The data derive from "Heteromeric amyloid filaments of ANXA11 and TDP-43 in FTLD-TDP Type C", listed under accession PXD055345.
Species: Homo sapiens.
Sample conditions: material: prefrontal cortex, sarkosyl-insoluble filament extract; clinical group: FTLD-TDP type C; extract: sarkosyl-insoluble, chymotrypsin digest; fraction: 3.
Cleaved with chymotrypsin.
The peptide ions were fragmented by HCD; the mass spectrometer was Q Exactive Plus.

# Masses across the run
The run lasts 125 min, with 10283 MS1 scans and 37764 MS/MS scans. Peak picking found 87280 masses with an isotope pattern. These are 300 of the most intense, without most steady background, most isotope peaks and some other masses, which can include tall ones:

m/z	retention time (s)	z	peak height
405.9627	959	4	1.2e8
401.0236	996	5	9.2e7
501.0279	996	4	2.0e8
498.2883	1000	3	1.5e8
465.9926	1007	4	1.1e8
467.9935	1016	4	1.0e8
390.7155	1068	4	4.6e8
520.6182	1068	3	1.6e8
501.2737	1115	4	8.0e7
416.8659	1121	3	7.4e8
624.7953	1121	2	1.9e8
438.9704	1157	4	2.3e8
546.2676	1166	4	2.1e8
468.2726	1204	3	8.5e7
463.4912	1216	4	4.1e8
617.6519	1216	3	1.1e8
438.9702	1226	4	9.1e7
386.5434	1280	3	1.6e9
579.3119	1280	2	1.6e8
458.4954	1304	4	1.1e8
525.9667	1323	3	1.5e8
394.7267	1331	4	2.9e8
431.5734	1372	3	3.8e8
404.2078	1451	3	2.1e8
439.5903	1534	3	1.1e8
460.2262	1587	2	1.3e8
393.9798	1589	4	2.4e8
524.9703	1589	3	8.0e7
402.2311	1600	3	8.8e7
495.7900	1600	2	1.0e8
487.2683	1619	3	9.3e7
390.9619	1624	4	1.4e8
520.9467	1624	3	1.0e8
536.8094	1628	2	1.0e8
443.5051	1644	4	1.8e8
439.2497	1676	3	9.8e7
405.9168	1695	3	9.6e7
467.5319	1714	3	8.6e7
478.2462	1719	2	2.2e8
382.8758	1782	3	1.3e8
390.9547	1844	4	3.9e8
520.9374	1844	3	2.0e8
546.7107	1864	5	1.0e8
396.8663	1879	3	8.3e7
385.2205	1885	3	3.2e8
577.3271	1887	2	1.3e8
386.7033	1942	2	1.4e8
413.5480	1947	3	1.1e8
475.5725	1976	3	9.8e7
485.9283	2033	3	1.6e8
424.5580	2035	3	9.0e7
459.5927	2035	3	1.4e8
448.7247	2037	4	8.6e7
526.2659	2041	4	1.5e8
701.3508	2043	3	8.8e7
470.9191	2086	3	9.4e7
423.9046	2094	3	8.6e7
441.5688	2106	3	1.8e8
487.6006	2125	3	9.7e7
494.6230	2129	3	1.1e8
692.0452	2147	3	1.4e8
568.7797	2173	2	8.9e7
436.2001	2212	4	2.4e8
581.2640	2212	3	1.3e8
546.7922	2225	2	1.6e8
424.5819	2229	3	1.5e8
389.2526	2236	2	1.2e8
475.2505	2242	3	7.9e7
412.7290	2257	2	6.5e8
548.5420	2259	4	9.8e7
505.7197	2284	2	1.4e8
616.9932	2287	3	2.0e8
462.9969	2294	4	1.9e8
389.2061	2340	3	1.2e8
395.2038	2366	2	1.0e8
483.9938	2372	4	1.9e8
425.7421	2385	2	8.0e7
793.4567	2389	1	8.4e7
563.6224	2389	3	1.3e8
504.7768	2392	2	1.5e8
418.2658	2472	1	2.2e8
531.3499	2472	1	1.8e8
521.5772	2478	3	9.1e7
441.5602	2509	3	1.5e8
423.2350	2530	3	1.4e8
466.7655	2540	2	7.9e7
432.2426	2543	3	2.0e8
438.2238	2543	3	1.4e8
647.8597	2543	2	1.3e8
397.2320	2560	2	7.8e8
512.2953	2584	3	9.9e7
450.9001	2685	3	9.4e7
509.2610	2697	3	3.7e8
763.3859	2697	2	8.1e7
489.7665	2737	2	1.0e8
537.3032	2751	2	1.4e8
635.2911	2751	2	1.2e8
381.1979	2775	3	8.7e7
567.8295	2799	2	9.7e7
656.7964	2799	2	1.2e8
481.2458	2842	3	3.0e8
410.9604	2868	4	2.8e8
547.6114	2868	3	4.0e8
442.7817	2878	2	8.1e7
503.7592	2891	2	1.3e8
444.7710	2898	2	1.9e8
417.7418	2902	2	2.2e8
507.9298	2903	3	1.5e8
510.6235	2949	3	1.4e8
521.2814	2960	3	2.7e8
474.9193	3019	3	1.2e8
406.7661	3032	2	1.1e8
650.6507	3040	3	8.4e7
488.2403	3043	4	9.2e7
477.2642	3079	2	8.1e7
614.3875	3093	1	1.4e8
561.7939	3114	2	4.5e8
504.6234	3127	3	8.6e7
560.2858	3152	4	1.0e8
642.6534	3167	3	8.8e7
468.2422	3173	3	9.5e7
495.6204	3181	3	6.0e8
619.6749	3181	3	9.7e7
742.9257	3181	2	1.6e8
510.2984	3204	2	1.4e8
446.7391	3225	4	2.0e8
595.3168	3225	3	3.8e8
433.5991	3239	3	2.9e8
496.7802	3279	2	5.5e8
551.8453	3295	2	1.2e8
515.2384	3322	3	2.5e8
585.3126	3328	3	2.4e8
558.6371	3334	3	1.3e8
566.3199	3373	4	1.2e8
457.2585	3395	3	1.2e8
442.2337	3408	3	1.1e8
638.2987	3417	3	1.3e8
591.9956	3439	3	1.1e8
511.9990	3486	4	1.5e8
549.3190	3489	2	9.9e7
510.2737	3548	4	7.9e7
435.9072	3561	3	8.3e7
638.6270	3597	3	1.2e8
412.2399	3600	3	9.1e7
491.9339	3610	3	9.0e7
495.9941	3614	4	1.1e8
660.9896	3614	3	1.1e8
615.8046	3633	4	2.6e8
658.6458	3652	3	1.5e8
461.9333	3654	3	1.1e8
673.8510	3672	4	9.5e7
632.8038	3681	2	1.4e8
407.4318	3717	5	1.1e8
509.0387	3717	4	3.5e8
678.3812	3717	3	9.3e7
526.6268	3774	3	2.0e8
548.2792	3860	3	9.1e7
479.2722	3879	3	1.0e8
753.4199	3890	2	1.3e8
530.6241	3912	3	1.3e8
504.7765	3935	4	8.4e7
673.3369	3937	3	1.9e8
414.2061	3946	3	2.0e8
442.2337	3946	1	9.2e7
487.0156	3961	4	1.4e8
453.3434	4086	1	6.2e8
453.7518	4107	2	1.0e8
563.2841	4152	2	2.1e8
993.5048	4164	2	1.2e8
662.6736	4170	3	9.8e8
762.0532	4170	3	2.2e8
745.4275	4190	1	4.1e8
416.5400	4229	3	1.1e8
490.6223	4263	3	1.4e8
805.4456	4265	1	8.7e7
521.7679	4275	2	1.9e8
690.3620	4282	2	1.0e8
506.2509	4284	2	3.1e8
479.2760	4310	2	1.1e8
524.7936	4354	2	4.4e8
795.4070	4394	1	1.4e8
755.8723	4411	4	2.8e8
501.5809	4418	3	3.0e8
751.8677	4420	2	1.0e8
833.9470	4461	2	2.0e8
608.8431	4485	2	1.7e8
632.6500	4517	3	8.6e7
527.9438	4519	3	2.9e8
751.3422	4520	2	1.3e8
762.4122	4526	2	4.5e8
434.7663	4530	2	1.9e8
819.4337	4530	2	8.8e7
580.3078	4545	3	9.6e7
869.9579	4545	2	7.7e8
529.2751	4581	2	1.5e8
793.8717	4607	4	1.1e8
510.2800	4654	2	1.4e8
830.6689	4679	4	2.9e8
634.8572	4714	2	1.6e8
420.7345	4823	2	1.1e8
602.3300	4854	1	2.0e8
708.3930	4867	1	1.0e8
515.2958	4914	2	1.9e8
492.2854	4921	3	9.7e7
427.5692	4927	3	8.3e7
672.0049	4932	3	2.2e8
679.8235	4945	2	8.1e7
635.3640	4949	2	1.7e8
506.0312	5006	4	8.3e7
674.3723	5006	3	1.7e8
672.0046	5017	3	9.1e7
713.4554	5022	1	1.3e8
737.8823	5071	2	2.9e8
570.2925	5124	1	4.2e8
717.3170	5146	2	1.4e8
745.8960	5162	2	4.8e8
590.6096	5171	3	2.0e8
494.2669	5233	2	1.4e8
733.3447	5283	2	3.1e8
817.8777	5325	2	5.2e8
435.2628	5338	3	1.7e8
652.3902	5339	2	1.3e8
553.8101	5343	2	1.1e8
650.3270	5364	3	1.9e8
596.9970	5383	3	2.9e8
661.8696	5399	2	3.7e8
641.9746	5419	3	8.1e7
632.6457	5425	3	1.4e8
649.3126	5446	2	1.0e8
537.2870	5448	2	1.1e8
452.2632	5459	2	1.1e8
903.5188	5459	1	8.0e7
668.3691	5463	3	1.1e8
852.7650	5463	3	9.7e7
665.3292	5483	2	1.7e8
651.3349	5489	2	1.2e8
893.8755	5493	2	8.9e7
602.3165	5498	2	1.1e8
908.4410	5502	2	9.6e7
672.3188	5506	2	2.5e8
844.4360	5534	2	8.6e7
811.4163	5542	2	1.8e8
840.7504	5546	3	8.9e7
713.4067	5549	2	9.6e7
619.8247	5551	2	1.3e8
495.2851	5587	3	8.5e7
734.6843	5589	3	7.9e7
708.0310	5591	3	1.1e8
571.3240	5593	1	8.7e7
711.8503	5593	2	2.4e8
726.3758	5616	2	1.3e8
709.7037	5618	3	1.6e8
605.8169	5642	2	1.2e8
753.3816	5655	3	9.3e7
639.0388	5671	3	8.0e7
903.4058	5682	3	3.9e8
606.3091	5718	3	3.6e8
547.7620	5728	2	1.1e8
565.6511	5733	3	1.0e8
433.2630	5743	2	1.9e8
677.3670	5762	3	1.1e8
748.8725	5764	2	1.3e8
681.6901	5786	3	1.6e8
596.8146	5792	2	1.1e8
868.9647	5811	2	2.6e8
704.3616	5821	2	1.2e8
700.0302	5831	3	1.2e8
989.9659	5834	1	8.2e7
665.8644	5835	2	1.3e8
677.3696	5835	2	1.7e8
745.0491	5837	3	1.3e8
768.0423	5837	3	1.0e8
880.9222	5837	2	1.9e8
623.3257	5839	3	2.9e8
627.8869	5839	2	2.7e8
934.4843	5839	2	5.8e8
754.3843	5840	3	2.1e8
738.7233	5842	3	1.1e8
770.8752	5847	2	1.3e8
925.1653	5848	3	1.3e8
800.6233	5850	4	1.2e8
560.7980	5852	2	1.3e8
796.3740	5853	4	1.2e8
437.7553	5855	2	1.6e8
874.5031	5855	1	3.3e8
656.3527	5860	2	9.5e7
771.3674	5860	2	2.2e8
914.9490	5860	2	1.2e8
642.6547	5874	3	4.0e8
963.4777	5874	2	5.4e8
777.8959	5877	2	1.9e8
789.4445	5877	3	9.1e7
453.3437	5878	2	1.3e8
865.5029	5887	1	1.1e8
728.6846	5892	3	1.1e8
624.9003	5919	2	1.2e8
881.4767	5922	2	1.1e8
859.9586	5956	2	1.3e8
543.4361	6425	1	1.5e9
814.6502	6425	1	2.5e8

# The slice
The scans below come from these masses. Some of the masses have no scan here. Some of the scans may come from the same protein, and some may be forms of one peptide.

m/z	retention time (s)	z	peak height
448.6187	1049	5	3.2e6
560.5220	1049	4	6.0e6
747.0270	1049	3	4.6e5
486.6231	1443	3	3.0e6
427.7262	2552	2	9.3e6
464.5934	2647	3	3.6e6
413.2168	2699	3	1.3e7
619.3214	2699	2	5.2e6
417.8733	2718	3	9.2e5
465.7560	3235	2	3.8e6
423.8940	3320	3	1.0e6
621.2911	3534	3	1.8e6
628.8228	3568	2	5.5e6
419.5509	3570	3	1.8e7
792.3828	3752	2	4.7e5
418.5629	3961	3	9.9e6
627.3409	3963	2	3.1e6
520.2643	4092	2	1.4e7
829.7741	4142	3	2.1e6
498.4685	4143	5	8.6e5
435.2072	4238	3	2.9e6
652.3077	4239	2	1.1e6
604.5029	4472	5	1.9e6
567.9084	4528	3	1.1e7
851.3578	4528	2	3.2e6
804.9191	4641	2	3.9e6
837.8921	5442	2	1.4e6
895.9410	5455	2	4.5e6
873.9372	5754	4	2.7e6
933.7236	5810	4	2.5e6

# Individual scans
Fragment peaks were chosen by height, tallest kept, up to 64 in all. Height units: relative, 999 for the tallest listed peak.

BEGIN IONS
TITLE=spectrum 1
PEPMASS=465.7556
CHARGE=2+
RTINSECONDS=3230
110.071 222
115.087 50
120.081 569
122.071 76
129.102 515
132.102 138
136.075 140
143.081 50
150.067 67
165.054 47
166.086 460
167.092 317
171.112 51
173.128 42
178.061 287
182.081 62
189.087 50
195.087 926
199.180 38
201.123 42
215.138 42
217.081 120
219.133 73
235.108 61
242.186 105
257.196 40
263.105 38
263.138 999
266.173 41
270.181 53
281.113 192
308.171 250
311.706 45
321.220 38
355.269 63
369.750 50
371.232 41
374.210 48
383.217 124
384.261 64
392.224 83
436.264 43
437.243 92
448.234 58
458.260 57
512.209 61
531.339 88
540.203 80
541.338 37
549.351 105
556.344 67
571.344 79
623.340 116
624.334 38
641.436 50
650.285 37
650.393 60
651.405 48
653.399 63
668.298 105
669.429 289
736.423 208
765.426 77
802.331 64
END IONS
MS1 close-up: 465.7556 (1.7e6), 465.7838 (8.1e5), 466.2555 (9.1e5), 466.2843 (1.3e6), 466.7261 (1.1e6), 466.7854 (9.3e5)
Peaks accounted for:
  166.086 y1
  281.113 y2
  623.340 y5
  736.423 y6
  437.243 y7^2
  195.087 b2
  308.171 b3
  436.264 b4
  549.351 b5
  650.393 b6
  765.426 b7
  383.217 b7^2
  263.105 y2-H2O
  531.339 b5-H2O
  266.173 b5-H2O^2
  374.210 b7-H2O^2
  167.092 a2
  189.087 internal TD-CO
  215.138 internal IT
  217.081 internal TD
  242.186 internal IK
  355.269 internal IKI
  458.260 internal KITD
  110.071 imm. H
  120.081 imm. F
What it could be:
* GHIKITDF: 70%
* GHIKLTDF: 25%

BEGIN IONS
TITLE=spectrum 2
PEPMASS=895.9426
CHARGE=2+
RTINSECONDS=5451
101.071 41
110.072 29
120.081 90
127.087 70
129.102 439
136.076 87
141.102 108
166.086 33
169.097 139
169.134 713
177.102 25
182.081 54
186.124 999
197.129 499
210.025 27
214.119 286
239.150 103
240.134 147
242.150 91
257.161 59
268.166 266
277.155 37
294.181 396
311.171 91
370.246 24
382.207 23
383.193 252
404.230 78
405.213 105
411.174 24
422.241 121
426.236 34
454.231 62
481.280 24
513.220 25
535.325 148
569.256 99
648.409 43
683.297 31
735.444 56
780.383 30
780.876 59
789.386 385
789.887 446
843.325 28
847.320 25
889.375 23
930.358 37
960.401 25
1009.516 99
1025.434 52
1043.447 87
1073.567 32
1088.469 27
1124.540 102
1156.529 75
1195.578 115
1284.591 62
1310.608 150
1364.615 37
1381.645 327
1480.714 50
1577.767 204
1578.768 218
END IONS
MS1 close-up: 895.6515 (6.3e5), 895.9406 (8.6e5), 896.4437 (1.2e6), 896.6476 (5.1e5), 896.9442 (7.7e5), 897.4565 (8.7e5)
Peaks accounted for:
  166.086 y1
  294.181 y2
  422.241 y3
  535.325 y4
  648.409 y5
  735.444 y6
  1009.516 y8
  1124.540 y9
  1195.578 y10
  1310.608 y11
  1381.645 y12
  1480.714 y13
  1577.767 y14
  789.386 y14^2
  214.119 b2
  311.171 b3
  481.280 b5
  277.155 y2-NH3
  404.230 y3-H2O
  405.213 y3-NH3
  1364.615 y12-NH3
  780.383 y14-H2O^2
  780.876 y14-NH3^2
  186.124 a2
  169.134 internal VP-CO
  197.129 internal VP
  242.150 internal LQ
  257.161 internal QK
  268.166 internal PVA
  370.246 internal LQK
  383.193 internal PVAD
  454.231 internal PVADA
  569.256 internal PVADAD
  101.071 imm. Q
  120.081 imm. F
  789.887 y14^2 13C
  1578.768 y14 13C
What it could be:
* NVPVADADNC[Carbamidomethyl]SLLQKF: 99%

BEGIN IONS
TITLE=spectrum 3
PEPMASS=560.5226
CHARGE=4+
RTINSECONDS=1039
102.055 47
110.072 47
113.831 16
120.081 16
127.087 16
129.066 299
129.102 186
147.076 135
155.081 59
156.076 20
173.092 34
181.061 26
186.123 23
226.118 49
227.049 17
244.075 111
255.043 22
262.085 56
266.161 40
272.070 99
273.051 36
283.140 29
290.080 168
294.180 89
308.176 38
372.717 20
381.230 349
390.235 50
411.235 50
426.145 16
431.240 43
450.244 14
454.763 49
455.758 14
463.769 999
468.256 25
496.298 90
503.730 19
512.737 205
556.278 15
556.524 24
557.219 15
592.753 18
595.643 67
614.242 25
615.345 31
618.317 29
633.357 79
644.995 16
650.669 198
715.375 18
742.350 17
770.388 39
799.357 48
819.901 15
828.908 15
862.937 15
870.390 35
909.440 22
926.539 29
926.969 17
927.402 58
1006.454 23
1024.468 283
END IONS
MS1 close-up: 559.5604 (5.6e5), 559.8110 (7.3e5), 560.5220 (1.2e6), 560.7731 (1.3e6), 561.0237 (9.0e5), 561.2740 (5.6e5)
Peaks accounted for:
  294.180 y2
  431.240 y3
  926.539 y7
  463.769 y7^2
  770.388 y13^2
  862.937 y15^2
  926.969 y17^2
  618.317 y17^3
  650.669 y18^3
  290.080 b2
  272.070 b2-H2O
  426.145 b4-H2O
  102.055 a1
  262.085 a2
  226.118 internal PGA
  283.140 internal GPQ
  411.235 internal KGPQ
  468.256 internal PGAGKG
  496.298 internal PRNK
  557.219 internal PQTDD
  633.357 internal PRNKH
  110.072 imm. H
  120.081 imm. F
What it could be:
* EC[Carbamidomethyl]PGAGKGPQTDDPRNKHKF: 90%

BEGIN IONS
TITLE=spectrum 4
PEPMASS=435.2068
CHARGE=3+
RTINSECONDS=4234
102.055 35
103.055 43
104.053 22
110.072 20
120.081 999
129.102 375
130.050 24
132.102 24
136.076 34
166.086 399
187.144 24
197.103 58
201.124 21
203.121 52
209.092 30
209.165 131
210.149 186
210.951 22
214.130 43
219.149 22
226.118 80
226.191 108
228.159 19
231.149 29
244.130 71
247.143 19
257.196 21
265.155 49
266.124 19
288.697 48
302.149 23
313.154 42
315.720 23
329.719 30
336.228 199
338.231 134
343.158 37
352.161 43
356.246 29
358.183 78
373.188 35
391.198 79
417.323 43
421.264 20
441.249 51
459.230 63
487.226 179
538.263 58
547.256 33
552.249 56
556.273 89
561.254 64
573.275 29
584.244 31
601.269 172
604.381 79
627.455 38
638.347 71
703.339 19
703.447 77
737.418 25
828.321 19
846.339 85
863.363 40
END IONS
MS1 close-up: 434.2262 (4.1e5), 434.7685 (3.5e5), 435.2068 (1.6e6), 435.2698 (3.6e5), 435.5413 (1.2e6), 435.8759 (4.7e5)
Peaks accounted for:
  166.086 y1
  313.154 y2
  441.249 y3
  556.273 y4
  703.339 y5
  214.130 b2
  358.183 b4
  487.226 b5
  601.269 b6
  863.363 b8
  538.263 y4-H2O
  197.103 b2-NH3
  584.244 b6-NH3
  846.339 b8-NH3
  561.254 b10-NH3^2
  459.230 a5
  573.275 a6
  244.130 internal DK
  391.198 internal FDK
  102.055 imm. E
  120.081 imm. F
What it could be:
* GRSGENFDKFF: 99%

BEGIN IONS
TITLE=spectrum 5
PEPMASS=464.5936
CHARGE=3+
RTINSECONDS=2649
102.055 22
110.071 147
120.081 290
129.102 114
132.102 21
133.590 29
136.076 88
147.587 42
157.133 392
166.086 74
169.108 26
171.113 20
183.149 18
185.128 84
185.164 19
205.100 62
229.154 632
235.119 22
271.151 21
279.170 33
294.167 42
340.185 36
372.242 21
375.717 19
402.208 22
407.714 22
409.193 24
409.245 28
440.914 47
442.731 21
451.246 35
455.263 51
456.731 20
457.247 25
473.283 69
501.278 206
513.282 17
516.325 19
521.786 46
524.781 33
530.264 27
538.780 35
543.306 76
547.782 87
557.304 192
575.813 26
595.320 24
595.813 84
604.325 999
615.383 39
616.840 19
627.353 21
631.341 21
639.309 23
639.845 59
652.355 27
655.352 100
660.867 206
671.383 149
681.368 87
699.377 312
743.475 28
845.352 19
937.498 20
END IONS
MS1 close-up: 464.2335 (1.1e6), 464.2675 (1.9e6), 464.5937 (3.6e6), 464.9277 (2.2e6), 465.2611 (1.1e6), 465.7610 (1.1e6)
Peaks accounted for:
  132.102 y1
  279.170 y2
  513.282 y4
  937.498 y9
  575.813 y11^2
  604.325 y12^2
  660.867 y13^2
  440.914 y13^3
  185.128 b2
  557.304 b12^2
  652.355 y5-NH3
  595.813 y12-NH3^2
  157.133 a2
  171.113 internal LG
  235.119 internal PH
  271.151 internal GGR
  110.071 imm. H
  120.081 imm. F
What it could be:
* ALGGRGPGGRPHFL: 99%

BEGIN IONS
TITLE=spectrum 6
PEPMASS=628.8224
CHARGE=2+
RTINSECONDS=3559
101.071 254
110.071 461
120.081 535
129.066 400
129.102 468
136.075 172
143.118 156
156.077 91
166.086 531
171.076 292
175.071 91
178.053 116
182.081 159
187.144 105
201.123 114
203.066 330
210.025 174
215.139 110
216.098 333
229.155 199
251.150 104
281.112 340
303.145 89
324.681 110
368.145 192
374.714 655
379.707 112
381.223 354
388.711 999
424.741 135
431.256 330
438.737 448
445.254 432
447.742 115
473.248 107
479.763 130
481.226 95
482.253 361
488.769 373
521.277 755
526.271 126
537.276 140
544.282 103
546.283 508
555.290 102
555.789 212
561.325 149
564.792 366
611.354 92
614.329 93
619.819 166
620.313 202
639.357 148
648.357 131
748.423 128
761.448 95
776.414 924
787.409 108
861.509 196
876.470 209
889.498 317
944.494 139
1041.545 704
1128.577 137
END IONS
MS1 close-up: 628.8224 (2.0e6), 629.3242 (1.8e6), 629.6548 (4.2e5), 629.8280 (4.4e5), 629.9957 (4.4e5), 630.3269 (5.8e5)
Peaks accounted for:
  166.086 y1
  281.112 y2
  368.145 y3
  481.226 y4
  944.494 y8
  1041.545 y9
  521.277 y9^2
  1128.577 y10
  564.792 y10^2
  129.066 b2
  216.098 b3
  526.271 b6
  639.357 b7
  776.414 b8
  388.711 b8^2
  889.498 b9
  445.254 b9^2
  488.769 b10^2
  546.283 b11^2
  555.789 y10-H2O^2
  379.707 b8-H2O^2
  479.763 b10-H2O^2
  537.276 b11-H2O^2
  101.071 a2
  748.423 a8
  861.509 a9
  619.819 precursor-H2O^2
  620.313 precursor-NH3^2
  175.071 internal SD-CO
  201.123 internal IS
  203.066 internal SD
  251.150 internal LH
  561.325 internal PGRLH
  110.071 imm. H
  120.081 imm. F
What it could be:
* GASPGRLHISDF: 99%

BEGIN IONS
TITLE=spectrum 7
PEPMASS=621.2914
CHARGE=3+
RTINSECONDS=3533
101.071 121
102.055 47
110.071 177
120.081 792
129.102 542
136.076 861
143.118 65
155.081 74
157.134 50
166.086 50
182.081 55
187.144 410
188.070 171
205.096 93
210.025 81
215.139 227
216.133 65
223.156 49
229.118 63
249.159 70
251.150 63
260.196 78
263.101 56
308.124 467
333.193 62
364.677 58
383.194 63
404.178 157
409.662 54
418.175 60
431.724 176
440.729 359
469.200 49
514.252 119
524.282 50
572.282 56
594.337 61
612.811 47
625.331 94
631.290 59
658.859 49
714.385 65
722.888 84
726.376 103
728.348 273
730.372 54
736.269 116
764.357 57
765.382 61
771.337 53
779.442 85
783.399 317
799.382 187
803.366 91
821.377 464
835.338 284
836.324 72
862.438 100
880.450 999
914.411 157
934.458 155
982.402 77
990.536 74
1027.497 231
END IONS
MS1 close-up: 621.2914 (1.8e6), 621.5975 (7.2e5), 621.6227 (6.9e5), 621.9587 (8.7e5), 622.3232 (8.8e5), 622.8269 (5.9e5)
Peaks accounted for:
  166.086 y1
  524.282 y4
  625.331 y5
  726.376 y6
  783.399 y7
  880.450 y8
  440.729 y8^2
  736.269 b6
  835.338 b7
  418.175 b7^2
  982.402 b8
  765.382 y7-H2O
  383.194 y7-H2O^2
  862.438 y8-H2O
  431.724 y8-H2O^2
  409.662 b7-NH3^2
  102.055 imm. E
  120.081 imm. F
What it could be:
* GM[Oxidation]C[Carbamidomethyl]KENVFPGTTTRTF: 99%

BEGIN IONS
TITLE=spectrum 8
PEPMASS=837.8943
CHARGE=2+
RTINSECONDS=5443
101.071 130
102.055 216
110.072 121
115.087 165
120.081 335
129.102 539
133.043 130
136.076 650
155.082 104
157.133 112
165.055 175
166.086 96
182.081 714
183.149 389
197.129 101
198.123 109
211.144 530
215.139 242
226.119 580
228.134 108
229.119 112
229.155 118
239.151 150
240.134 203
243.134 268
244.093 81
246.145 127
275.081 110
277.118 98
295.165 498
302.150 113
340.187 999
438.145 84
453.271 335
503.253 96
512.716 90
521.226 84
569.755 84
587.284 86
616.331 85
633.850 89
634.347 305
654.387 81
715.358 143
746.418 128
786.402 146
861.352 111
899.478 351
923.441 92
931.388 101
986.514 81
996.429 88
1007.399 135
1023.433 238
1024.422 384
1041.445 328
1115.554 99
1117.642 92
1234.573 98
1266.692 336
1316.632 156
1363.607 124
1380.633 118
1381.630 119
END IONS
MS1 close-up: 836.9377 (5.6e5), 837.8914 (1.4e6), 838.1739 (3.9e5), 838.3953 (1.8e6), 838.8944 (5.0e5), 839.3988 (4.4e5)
Peaks accounted for:
  182.081 y1
  295.165 y2
  634.347 y5
  1041.445 b8
  521.226 b8^2
  569.755 b9^2
  1380.633 b11
  616.331 y5-H2O
  239.151 b2-H2O
  240.134 b2-NH3
  587.284 b5-NH3
  861.352 b7-NH3
  1023.433 b8-H2O
  1024.422 b8-NH3
  512.716 b8-NH3^2
  1234.573 b10-NH3
  1363.607 b11-NH3
  101.071 a1
  340.187 internal PLE
  438.145 internal C[Carbamidomethyl]NY
  453.271 internal PLEL
  503.253 internal YPLE
  102.055 imm. E
  120.081 imm. F
  133.043 imm. C(cam)
  136.076 imm. Y
  1381.630 b11 13C
What it could be:
* QKFEAC[Carbamidomethyl]NYPLELY: 90%

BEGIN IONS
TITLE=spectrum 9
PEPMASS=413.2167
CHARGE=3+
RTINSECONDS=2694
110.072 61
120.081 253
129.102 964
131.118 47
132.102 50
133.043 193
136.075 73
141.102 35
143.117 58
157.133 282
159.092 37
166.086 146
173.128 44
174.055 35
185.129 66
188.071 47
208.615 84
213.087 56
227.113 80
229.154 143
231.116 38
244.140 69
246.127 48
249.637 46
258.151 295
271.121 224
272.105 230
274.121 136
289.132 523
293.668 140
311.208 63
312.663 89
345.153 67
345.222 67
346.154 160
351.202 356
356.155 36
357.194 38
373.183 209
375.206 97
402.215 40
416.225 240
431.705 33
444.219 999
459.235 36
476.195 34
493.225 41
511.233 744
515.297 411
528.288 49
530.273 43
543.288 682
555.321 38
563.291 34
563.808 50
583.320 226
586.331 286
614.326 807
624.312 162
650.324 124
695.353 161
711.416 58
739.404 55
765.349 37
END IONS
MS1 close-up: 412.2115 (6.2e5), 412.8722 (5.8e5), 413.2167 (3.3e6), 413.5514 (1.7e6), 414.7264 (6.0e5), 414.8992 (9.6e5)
Peaks accounted for:
  166.086 y1
  351.202 y3
  511.233 y4
  624.312 y5
  312.663 y5^2
  695.353 y6
  244.140 b2
  373.183 b3
  444.219 b4
  543.288 b5
  614.326 b6
  493.225 y4-H2O
  227.113 b2-NH3
  356.155 b3-NH3
  416.225 a4
  515.297 a5
  586.331 a6
  157.133 internal AI-CO
  185.129 internal AI
  246.127 internal IC[Carbamidomethyl]-CO
  274.121 internal IC[Carbamidomethyl]
  289.132 internal C[Carbamidomethyl]K
  346.154 internal C[Carbamidomethyl]KG
  402.215 internal IC[Carbamidomethyl]K
  459.235 internal IC[Carbamidomethyl]KG
  120.081 imm. F
  133.043 imm. C(cam)
What it could be:
* SREAVAIC[Carbamidomethyl]KGF: 99%

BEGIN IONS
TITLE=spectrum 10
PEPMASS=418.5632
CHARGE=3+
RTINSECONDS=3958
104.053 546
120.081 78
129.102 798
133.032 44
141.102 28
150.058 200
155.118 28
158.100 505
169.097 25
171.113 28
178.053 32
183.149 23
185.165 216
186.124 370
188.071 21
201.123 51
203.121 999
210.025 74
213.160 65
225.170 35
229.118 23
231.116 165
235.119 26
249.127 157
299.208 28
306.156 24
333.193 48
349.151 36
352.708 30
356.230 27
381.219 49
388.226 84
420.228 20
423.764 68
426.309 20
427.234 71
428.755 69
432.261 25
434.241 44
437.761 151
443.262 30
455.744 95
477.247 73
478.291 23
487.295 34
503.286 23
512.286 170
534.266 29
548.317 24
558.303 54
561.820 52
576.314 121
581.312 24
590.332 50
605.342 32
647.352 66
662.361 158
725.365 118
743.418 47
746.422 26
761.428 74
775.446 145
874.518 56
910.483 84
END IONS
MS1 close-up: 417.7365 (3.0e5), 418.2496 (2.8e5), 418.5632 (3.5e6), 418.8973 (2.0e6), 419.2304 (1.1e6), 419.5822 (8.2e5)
Peaks accounted for:
  150.058 y1
  249.127 y2
  434.241 y4
  581.312 y5
  725.365 y7
  427.234 y8^2
  910.483 y9
  455.744 y9^2
  512.286 y10^2
  561.820 y11^2
  231.116 b2
  503.286 b10^2
  203.121 a2
  171.113 internal LG
  185.165 internal VL-CO
  186.124 internal GK
  213.160 internal VL
  299.208 internal LGK
  333.193 internal FGK
  349.151 internal GSFG
  356.230 internal LGKG
  420.228 internal KGSF
  432.261 internal FGKV
  104.053 imm. M
  120.081 imm. F
What it could be:
* MVLGKGSFGKVM: 99%

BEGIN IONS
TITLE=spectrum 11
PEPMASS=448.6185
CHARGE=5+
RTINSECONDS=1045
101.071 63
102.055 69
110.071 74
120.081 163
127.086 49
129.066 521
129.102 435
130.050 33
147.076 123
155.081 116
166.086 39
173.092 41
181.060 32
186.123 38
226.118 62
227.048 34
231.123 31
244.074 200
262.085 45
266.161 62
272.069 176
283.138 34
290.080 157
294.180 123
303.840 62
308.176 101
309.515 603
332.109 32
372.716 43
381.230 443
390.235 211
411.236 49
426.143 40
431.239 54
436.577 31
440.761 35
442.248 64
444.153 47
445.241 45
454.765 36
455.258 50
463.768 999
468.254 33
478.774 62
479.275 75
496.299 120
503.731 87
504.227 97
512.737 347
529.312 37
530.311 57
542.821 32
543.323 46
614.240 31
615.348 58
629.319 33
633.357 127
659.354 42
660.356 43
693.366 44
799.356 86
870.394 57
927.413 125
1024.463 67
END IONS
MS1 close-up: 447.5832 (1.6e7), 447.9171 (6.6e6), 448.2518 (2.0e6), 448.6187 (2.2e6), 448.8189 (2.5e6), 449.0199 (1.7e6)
Same neutral mass as scan 3, in a different charge state and at about the same time. Shared peaks include scan 3's b2, y2, y3 and y7^2.
Peaks accounted for:
  166.086 y1
  294.180 y2
  431.239 y3
  463.768 y7^2
  309.515 y7^3
  629.319 y10^2
  290.080 b2
  444.153 b4
  455.258 y7-NH3^2
  272.069 b2-H2O
  426.143 b4-H2O
  102.055 a1
  262.085 a2
  226.118 internal PGA
  283.138 internal GPQ
  332.109 internal TDD
  411.236 internal KGPQ
  468.254 internal PGAGKG
  496.299 internal PRNK
  633.357 internal PRNKH
  101.071 imm. Q
  110.071 imm. H
  120.081 imm. F
What it could be:
* EC[Carbamidomethyl]PGAGKGPQTDDPRNKHKF: 90%

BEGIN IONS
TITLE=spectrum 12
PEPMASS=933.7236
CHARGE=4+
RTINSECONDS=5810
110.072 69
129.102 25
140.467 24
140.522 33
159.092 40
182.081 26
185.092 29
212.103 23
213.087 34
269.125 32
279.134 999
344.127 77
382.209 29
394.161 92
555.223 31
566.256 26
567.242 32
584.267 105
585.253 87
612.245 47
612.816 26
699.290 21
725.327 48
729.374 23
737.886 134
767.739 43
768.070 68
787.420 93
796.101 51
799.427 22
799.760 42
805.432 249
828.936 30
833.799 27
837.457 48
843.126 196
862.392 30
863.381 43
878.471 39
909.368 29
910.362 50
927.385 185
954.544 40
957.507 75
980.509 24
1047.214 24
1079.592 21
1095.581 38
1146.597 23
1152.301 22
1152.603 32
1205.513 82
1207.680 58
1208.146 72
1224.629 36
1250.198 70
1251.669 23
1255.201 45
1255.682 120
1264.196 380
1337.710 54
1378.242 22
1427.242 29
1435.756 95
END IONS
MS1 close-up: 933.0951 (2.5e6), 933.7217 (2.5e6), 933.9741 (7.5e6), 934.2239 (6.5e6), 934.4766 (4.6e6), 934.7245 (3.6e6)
Peaks accounted for:
  182.081 y1
  279.134 y2
  394.161 y3
  862.392 y8
  1205.513 y11
  1095.581 b10
  1224.629 b11
  612.816 b11^2
  1337.710 b12
  737.886 b13^2
  787.420 b14^2
  980.509 b18^2
  767.739 b21^3
  805.432 b22^3
  1264.196 b23^2
  843.126 b23^3
  1378.242 b25^2
  1435.756 b26^2
  957.507 b26^3
  729.374 b13-NH3^2
  828.936 b15-H2O^2
  878.471 b16-H2O^2
  1255.682 b23-NH3^2
  1427.242 b26-NH3^2
  185.092 internal DP-CO
  212.103 internal PN
  213.087 internal DP
  269.125 internal PNG
  344.127 internal PMD
  382.209 internal PNGL
  555.223 internal PMDPN
  584.267 internal PNGLSD
  612.245 internal PMDPNG
  110.072 imm. H
  768.070 b21^3 13C
What it could be:
* QLEIRAPTADEIHVTVGEARNLIPMDPNGLSDPY: 90%

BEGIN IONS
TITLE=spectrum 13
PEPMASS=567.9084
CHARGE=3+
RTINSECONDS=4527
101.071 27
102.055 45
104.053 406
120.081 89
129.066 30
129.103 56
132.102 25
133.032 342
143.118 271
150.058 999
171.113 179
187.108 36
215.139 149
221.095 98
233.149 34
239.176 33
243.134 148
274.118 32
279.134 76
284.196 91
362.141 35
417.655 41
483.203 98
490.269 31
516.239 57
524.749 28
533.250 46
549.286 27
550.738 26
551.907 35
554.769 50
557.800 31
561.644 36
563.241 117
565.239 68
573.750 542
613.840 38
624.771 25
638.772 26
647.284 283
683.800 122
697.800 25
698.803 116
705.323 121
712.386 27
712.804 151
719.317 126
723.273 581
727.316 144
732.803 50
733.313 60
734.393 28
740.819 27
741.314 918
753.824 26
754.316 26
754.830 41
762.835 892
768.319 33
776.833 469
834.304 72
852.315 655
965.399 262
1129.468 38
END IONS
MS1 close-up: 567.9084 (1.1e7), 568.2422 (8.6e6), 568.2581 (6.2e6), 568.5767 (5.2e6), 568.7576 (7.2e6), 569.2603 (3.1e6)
Peaks accounted for:
  150.058 y1
  221.095 y2
  1129.468 y10
  565.239 y10^2
  516.239 b8^2
  573.750 b9^2
  647.284 b10^2
  712.804 b11^2
  741.314 b12^2
  776.833 b13^2
  638.772 b10-NH3^2
  732.803 b12-NH3^2
  768.319 b13-NH3^2
  274.118 a2
  101.071 internal GA-CO
  129.066 internal GA
  533.250 internal RNDF
  104.053 imm. M
  120.081 imm. F
What it could be:
* DWDRTSRNDFMGAM: 99%

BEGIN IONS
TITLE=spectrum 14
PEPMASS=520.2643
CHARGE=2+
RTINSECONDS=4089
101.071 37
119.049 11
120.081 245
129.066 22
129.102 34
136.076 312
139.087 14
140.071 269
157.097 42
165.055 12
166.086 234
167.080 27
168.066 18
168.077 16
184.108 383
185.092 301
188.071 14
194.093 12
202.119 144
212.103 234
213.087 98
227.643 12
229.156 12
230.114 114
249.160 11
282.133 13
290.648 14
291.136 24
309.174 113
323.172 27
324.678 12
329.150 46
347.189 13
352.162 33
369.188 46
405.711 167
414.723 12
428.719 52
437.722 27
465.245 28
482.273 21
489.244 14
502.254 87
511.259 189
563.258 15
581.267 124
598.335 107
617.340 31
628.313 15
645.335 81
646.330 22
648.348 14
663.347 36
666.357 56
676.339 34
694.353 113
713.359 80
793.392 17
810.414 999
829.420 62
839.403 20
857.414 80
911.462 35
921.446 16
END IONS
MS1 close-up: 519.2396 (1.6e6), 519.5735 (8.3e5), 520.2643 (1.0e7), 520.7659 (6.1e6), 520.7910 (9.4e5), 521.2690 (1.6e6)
Peaks accounted for:
  166.086 y1
  329.150 y2
  598.335 y4
  713.359 y5
  810.414 y6
  405.711 y6^2
  911.462 y7
  230.114 b2
  437.722 b7^2
  793.392 y6-NH3
  212.103 b2-H2O
  213.087 b2-NH3
  581.267 b5-NH3
  290.648 b5-H2O^2
  291.136 b5-NH3^2
  694.353 b6-NH3
  347.189 b6-H2O^2
  857.414 b7-NH3
  428.719 b7-H2O^2
  101.071 a1
  202.119 a2
  511.259 precursor-H2O^2
  369.188 internal PDR
  482.273 internal PDRL
  645.335 internal PDRLY
  120.081 imm. F
  136.076 imm. Y
What it could be:
* QTPDRLYF: 99%

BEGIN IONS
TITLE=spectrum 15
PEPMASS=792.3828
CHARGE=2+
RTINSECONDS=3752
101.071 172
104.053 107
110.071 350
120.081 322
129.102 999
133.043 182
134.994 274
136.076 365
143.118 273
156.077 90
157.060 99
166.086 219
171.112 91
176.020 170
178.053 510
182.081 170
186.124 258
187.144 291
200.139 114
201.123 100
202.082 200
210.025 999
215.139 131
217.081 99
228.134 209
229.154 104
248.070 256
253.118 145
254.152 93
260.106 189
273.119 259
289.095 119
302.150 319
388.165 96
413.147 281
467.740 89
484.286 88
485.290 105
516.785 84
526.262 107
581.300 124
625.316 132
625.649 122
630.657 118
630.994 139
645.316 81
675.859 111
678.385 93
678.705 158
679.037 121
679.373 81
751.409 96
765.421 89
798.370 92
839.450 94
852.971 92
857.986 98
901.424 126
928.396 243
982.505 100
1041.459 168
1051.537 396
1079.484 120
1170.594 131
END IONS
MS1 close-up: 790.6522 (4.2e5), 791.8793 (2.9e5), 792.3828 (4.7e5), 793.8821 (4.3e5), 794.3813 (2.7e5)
Peaks accounted for:
  166.086 y1
  253.118 y2
  413.147 y3
  171.112 b2
  228.134 b3
  484.286 b5
  765.421 b8-NH3
  143.118 a2
  200.139 a3
  101.071 imm. Q
  120.081 imm. F
  133.043 imm. C(cam)
What it could be:
* GIGKQGLQC[Carbamidomethyl]QVC[Carbamidomethyl]SF via the M+2 peak: 90%

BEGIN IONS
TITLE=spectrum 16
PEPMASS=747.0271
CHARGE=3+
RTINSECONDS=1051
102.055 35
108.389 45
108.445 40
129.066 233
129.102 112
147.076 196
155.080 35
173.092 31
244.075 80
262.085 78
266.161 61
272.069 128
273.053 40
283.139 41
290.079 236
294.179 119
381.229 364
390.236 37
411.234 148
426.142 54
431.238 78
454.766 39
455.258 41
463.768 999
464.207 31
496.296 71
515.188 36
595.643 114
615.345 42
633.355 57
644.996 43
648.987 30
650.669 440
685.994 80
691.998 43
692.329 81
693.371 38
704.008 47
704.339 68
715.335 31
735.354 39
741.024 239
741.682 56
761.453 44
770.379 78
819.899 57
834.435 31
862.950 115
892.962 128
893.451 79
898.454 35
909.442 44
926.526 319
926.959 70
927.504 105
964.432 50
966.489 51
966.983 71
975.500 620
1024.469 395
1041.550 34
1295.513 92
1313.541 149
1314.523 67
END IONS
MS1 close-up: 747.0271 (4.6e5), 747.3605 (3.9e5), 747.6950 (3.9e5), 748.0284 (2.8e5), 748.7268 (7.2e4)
The same neutral mass as scan 3, in a different charge state and at about the same time. Shared peaks include scan 3's y2, y3, y7, y7^2, y13^2, y15^2, y17^2 and y18^3.
Peaks accounted for:
  294.179 y2
  431.238 y3
  926.526 y7
  463.768 y7^2
  1041.550 y8
  770.379 y13^2
  834.435 y14^2
  862.950 y15^2
  898.454 y16^2
  926.959 y17^2
  975.500 y18^2
  650.669 y18^3
  704.008 y19^3
  290.079 b2
  515.188 b5
  1313.541 b13
  455.258 y7-NH3^2
  966.489 y18-H2O^2
  966.983 y18-NH3^2
  272.069 b2-H2O
  426.142 b4-H2O
  964.432 b10-H2O
  1295.513 b13-H2O
  102.055 a1
  262.085 a2
  741.024 precursor-H2O^3
  129.066 internal GA
  155.080 internal PG
  266.161 internal KH
  283.139 internal GPQ
  411.234 internal KGPQ
  496.296 internal PRNK
  633.355 internal PRNKH
  761.453 internal PRNKHK
  704.339 y19^3 13C
What it could be:
* EC[Carbamidomethyl]PGAGKGPQTDDPRNKHKF: 99%

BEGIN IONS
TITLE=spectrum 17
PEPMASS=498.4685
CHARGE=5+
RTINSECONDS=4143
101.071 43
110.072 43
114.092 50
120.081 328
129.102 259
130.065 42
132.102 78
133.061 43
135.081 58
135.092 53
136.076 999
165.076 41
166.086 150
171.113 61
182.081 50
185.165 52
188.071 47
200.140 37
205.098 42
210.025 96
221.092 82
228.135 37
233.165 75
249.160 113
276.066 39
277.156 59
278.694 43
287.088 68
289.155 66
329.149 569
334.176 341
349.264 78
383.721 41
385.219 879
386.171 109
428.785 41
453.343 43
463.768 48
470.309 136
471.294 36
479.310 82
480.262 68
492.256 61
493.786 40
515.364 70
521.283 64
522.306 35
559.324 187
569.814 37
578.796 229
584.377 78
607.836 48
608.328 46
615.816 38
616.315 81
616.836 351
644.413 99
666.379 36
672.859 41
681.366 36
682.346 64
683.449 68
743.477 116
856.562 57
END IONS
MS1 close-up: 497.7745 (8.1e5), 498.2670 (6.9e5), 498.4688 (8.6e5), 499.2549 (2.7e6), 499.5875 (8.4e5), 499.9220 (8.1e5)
Peaks accounted for:
  132.102 y1
  515.364 y4
  644.413 y5
  743.477 y6
  856.562 y7
  428.785 y7^2
  479.310 y8^2
  559.324 y9^2
  616.836 y10^2
  666.379 y11^2
  129.102 b2^2
  471.294 b4
  584.377 b5
  683.449 b6
  463.768 b8^2
  521.283 b9^2
  578.796 b10^2
  114.092 y1-H2O
  470.309 y8-H2O^2
  607.836 y10-H2O^2
  608.328 y10-NH3^2
  101.071 imm. Q
What it could be:
* KKDVIVQDDDVDC[Carbamidomethyl]TLVEKRVL via the M+1 peak: 99%

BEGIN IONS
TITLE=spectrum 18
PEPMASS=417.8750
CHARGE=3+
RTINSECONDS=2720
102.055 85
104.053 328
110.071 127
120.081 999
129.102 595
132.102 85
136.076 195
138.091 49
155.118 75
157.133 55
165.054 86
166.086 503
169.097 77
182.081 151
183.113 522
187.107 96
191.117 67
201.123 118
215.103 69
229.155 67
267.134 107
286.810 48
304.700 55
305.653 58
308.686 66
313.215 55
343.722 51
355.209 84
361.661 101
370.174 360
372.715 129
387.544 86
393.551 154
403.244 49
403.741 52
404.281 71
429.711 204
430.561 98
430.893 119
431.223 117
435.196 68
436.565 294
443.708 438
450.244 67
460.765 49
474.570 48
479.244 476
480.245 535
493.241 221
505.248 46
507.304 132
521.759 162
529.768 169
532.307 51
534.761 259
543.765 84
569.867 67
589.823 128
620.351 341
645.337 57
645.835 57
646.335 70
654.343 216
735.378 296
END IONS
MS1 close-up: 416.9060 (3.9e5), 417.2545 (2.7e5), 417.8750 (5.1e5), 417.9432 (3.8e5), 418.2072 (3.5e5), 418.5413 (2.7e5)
Peaks accounted for:
  166.086 y1
  267.134 y2
  305.653 b4^2
  370.174 b5^2
  443.708 b6^2
  493.241 b7^2
  543.765 b8^2
  361.661 b5-NH3^2
  435.196 b6-NH3^2
  534.761 b8-H2O^2
  102.055 imm. E
  110.071 imm. H
  120.081 imm. F
What it could be:
* RRC[Carbamidomethyl]HEFVTF: 99%

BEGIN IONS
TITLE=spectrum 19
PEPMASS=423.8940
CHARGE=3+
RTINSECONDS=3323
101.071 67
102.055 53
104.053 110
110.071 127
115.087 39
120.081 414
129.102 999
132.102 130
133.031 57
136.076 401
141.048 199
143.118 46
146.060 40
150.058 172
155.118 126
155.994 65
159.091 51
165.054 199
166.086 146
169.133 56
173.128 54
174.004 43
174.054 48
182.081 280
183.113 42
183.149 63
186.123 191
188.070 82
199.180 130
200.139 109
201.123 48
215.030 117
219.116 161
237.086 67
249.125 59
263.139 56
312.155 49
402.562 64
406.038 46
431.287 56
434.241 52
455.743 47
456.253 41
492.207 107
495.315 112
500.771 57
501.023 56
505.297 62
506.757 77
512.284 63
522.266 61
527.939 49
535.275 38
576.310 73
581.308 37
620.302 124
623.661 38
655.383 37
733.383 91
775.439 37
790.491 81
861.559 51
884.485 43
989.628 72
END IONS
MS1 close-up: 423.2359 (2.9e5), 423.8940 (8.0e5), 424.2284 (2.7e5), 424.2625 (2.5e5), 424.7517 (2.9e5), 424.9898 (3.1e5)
Against scan 10, the neutral mass is about 15.99 Da heavier. Shared peaks include that scan's y1, y2, y4, y5, y9^2 and y10^2.
Peaks accounted for:
  150.058 y1
  249.125 y2
  434.241 y4
  581.308 y5
  455.743 y9^2
  512.284 y10^2
  183.113 b2-CH4SO
  219.116 a2
  402.562 precursor-CH4SO^3
  104.053 imm. M
  120.081 imm. F
What it could be:
* M[Oxidation]VLGKGSFGKVM: 90%

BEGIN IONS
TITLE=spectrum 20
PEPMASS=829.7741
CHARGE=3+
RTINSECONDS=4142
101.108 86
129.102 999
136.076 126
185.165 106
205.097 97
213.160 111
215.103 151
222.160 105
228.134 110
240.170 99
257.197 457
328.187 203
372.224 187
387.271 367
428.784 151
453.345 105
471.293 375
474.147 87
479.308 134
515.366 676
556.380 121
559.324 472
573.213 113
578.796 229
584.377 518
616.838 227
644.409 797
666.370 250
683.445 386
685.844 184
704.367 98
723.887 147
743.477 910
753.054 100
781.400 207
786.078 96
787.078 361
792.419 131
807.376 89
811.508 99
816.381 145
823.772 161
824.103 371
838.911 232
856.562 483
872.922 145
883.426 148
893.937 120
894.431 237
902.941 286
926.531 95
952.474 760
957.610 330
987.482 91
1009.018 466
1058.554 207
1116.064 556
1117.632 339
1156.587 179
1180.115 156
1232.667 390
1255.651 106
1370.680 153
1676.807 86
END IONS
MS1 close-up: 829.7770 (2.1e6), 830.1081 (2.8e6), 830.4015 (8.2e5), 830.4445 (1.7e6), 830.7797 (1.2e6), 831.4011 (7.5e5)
Peaks accounted for:
  387.271 y3
  515.366 y4
  644.409 y5
  743.477 y6
  856.562 y7
  428.784 y7^2
  957.610 y8
  479.308 y8^2
  1117.632 y9
  559.324 y9^2
  1232.667 y10
  616.838 y10^2
  666.370 y11^2
  723.887 y12^2
  781.400 y13^2
  1676.807 y14
  838.911 y14^2
  902.941 y15^2
  952.474 y16^2
  1009.018 y17^2
  1058.554 y18^2
  1116.064 y19^2
  1180.115 y20^2
  787.078 y20^3
  257.197 b2
  129.102 b2^2
  372.224 b3
  471.293 b4
  584.377 b5
  683.445 b6
  811.508 b7
  926.531 b8
  1156.587 b10
  578.796 b10^2
  1255.651 b11
  1370.680 b12
  685.844 b12^2
  816.381 b14^2
  872.922 b15^2
  213.160 y2-H2O
  893.937 y15-H2O^2
  894.431 y15-NH3^2
  240.170 b2-NH3
  807.376 b14-H2O^2
  101.108 a1
  556.380 a5
  823.772 precursor-H2O^3
  824.103 precursor-NH3^3
  215.103 internal DV
  228.134 internal VQ
  328.187 internal DVI
  474.147 internal QDDD
What it could be:
* KKDVIVQDDDVDC[Carbamidomethyl]TLVEKRVL: 99%

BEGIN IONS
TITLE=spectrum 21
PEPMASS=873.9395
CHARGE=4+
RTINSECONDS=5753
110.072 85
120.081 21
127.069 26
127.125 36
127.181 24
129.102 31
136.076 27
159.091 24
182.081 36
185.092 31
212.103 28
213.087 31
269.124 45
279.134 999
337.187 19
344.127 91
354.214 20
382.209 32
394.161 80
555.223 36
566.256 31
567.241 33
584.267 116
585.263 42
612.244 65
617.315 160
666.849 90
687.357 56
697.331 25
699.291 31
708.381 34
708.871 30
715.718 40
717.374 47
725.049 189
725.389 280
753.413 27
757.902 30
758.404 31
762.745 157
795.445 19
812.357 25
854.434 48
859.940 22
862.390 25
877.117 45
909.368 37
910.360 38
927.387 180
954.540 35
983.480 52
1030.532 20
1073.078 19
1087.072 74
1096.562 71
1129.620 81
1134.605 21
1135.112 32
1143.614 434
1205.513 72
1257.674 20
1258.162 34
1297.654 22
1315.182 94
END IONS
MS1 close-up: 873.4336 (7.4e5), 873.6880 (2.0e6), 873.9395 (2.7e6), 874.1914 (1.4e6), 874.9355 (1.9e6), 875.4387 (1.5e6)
Peaks accounted for:
  182.081 y1
  279.134 y2
  394.161 y3
  862.390 y8
  1205.513 y11
  854.434 b8
  983.480 b9
  1096.562 b10
  617.315 b11^2
  666.849 b12^2
  717.374 b13^2
  859.940 b16^2
  1030.532 b19^2
  687.357 b19^3
  1087.072 b20^2
  725.049 b20^3
  1143.614 b21^2
  762.745 b21^3
  1315.182 b24^2
  877.117 b24^3
  382.209 b3-NH3
  757.902 b14-H2O^2
  1134.605 b21-H2O^2
  1135.112 b21-NH3^2
  185.092 internal DP-CO
  212.103 internal PN
  213.087 internal DP
  269.124 internal PNG
  344.127 internal PMD
  555.223 internal PMDPN
  584.267 internal PNGLSD
  612.244 internal PMDPNG
  110.072 imm. H
  136.076 imm. Y
  725.389 b20^3 13C
  758.404 b14-H2O^2 13C
What it could be:
* EIRAPTADEIHVTVGEARNLIPMDPNGLSDPY via the M+2 peak: 90%

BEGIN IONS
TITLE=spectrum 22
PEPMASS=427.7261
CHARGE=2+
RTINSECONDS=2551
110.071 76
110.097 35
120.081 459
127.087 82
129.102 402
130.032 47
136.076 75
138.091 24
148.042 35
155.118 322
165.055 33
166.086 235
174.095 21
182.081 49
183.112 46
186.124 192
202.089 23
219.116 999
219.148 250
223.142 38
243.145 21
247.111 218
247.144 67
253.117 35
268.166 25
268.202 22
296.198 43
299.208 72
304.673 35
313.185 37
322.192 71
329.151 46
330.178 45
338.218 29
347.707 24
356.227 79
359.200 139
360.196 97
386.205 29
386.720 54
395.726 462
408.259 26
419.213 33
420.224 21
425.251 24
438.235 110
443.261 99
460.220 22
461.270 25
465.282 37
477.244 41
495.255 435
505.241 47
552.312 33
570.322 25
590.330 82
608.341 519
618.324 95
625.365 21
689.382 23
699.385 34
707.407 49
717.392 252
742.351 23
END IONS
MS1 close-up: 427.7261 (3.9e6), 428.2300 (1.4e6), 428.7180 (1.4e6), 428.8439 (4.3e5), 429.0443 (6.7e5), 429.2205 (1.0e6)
Peaks accounted for:
  166.086 y1
  253.117 y2
  438.235 y4
  495.255 y5
  608.341 y6
  304.673 y6^2
  707.407 y7
  247.111 b2
  360.196 b3
  420.224 y4-H2O
  477.244 y5-H2O
  590.330 y6-H2O
  183.112 b2-CH4SO
  296.198 b3-CH4SO
  625.365 b7-CH4SO
  219.116 a2
  395.726 precursor-CH4SO^2
  419.213 precursor-NH3^2
  186.124 internal GK
  243.145 internal GKG
  299.208 internal LGK
  330.178 internal GKGS
  356.227 internal LGKG
  120.081 imm. F
What it could be:
* M[Oxidation]VLGKGSF: 99%

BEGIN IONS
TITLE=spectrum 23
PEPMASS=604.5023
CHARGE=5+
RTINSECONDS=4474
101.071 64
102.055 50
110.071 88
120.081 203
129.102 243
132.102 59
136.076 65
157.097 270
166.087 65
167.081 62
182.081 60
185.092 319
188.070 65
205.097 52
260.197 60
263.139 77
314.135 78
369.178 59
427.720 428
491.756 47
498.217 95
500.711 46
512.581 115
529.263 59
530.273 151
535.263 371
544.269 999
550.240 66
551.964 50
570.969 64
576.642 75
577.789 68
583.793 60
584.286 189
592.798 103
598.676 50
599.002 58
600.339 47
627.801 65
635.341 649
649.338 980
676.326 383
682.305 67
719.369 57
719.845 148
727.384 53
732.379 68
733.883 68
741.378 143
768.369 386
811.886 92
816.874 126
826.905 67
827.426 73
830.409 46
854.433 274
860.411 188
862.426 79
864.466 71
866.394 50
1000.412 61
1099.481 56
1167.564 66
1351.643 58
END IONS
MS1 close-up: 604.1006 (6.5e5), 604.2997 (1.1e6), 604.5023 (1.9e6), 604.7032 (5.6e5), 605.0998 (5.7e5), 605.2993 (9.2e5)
Peaks accounted for:
  166.087 y1
  854.433 y6
  427.720 y6^2
  1167.564 y9
  584.286 y9^2
  627.801 y10^2
  1351.643 y11
  676.326 y11^2
  719.845 y12^2
  768.369 y13^2
  512.581 y13^3
  811.886 y14^2
  860.411 y15^2
  544.269 b10^2
  592.798 b11^2
  649.338 b12^2
  741.378 b14^2
  535.263 b10-H2O^2
  583.793 b11-H2O^2
  732.379 b14-H2O^2
  102.055 a1
  157.097 internal PS-CO
  167.081 internal PS-H2O
  185.092 internal PS
  314.135 internal PTD
  369.178 internal PSPS
  498.217 internal PSPTD
  120.081 imm. F
What it could be:
* ERVRMGPSSSPIPSPSPSPTDPKRC[Carbamidomethyl]FF via the M+2 peak: 90%

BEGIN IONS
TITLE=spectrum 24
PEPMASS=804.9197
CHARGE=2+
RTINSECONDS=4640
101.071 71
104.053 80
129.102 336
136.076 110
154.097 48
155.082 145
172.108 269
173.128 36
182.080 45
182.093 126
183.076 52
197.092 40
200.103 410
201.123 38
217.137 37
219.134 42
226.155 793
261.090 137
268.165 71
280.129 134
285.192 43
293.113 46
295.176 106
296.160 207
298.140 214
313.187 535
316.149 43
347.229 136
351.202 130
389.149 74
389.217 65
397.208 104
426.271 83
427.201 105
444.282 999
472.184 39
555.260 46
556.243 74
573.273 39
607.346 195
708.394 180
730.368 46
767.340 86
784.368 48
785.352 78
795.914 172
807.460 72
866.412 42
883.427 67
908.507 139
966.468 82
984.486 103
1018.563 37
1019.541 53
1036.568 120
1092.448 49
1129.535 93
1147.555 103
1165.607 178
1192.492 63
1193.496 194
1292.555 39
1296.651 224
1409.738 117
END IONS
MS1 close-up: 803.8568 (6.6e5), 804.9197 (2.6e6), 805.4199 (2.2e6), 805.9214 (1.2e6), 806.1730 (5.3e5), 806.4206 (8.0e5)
Peaks accounted for:
  219.134 y2
  347.229 y3
  444.282 y4
  607.346 y5
  708.394 y6
  807.460 y7
  908.507 y8
  1036.568 y9
  1165.607 y10
  1296.651 y11
  1409.738 y12
  200.103 b2
  313.187 b3
  573.273 b5
  201.123 y2-H2O
  426.271 y4-H2O
  1018.563 y9-H2O
  1019.541 y9-NH3
  182.093 b2-H2O
  183.076 b2-NH3
  295.176 b3-H2O
  296.160 b3-NH3
  427.201 b4-NH3
  555.260 b5-H2O
  556.243 b5-NH3
  784.368 b7-H2O
  785.352 b7-NH3
  883.427 b8-H2O
  984.486 b9-H2O
  1147.555 b10-H2O
  730.368 b13-H2O^2
  101.071 a1
  172.108 a2
  285.192 a3
  795.914 precursor-H2O^2
  226.155 internal PK
  261.090 internal ME
  389.149 internal MEQ
  389.217 internal YPK
  104.053 imm. M
  136.076 imm. Y
What it could be:
* QAIMEQTVTYPKSL: 99%

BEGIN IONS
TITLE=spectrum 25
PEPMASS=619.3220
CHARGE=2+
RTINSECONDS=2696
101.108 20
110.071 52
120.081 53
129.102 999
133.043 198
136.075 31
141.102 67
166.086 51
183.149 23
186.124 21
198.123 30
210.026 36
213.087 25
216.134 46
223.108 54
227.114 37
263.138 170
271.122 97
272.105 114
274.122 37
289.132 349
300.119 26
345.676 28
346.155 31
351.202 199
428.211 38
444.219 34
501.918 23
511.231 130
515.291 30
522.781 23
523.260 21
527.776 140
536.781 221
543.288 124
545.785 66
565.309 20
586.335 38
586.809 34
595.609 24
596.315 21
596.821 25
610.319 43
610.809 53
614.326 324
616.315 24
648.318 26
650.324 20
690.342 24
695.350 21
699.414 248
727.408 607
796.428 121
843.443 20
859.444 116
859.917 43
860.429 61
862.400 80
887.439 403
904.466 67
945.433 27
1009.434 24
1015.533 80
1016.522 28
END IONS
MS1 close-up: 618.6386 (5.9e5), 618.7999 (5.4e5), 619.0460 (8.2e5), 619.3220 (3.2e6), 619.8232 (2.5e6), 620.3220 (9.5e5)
Same neutral mass as scan 9, in a different charge state and at about the same time. Shared peaks include scan 9's b4, b5, b6, y1, y3, y4 and y6.
Peaks accounted for:
  166.086 y1
  223.108 y2
  351.202 y3
  511.231 y4
  695.350 y6
  444.219 b4
  543.288 b5
  614.326 b6
  727.408 b7
  887.439 b8
  1015.533 b9
  536.781 b10^2
  227.114 b2-NH3
  596.315 b6-H2O
  527.776 b10-H2O^2
  515.291 a5
  699.414 a7
  859.444 a8
  610.319 precursor-H2O^2
  610.809 precursor-NH3^2
  186.124 internal KG
  274.122 internal IC[Carbamidomethyl]
  289.132 internal C[Carbamidomethyl]K
  346.155 internal C[Carbamidomethyl]KG
  101.108 imm. K
  120.081 imm. F
  133.043 imm. C(cam)
What it could be:
* SREAVAIC[Carbamidomethyl]KGF: 99%

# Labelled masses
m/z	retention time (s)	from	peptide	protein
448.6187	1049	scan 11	EC[Carbamidomethyl]PGAGKGPQTDDPRNKHKF	PRKCG
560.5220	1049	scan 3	EC[Carbamidomethyl]PGAGKGPQTDDPRNKHKF	PRKCG
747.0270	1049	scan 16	EC[Carbamidomethyl]PGAGKGPQTDDPRNKHKF	PRKCG
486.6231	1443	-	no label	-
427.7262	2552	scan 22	M[Oxidation]VLGKGSF	PRKCG (or a close relative)
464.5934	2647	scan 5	ALGGRGPGGRPHFL	PRKCG
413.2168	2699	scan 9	SREAVAIC[Carbamidomethyl]KGF	PRKCG
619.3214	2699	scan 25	SREAVAIC[Carbamidomethyl]KGF	PRKCG
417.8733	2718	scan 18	RRC[Carbamidomethyl]HEFVTF	PRKCG
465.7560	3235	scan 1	GHIKITDF (I or L uncertain)	PRKCG (or a close relative)
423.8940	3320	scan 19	M[Oxidation]VLGKGSFGKVM	PRKCG (or a close relative)
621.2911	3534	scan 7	GM[Oxidation]C[Carbamidomethyl]KENVFPGTTTRTF	PRKCG
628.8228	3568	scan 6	GASPGRLHISDF	PRKCG
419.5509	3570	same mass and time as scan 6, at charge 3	GASPGRLHISDF	PRKCG
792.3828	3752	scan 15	GIGKQGLQC[Carbamidomethyl]QVC[Carbamidomethyl]SF via the M+2 peak	PRKCG
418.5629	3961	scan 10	MVLGKGSFGKVM	PRKCG (or a close relative)
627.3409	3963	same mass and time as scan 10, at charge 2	MVLGKGSFGKVM	PRKCG (or a close relative)
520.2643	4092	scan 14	QTPDRLYF	PRKCG
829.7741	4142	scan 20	KKDVIVQDDDVDC[Carbamidomethyl]TLVEKRVL	PRKCG
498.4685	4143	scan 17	KKDVIVQDDDVDC[Carbamidomethyl]TLVEKRVL via the M+1 peak	PRKCG
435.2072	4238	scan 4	GRSGENFDKFF	PRKCG
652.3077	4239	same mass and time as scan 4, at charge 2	GRSGENFDKFF	PRKCG
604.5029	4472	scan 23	ERVRMGPSSSPIPSPSPSPTDPKRC[Carbamidomethyl]FF via the M+2 peak	PRKCG
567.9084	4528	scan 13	DWDRTSRNDFMGAM	PRKCG
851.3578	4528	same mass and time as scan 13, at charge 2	DWDRTSRNDFMGAM	PRKCG
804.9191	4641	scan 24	QAIMEQTVTYPKSL	PRKCG
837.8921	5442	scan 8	QKFEAC[Carbamidomethyl]NYPLELY	PRKCG
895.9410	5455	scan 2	NVPVADADNC[Carbamidomethyl]SLLQKF	PRKCG
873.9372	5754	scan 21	EIRAPTADEIHVTVGEARNLIPMDPNGLSDPY via the M+2 peak	PRKCG
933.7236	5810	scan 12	QLEIRAPTADEIHVTVGEARNLIPMDPNGLSDPY	PRKCG

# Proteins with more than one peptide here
- Scans 1, 2, 3, 4, 5, 6, 7, 8, 9, 10, 11, 12, 13, 14, 15, 16, 17, 18, 19, 20, 21, 22, 23, 24 and 25: 20 peptides of Protein kinase C gamma type (PRKCG, P05129). These scans cover residues 58-71, 75-103, 162-195, 246-259, 287-351, 355-366, 383-417, 425-432, 492-515, 565-589 and 637-647 of its 697 residues. 3 of the peptides could also come from a close relative.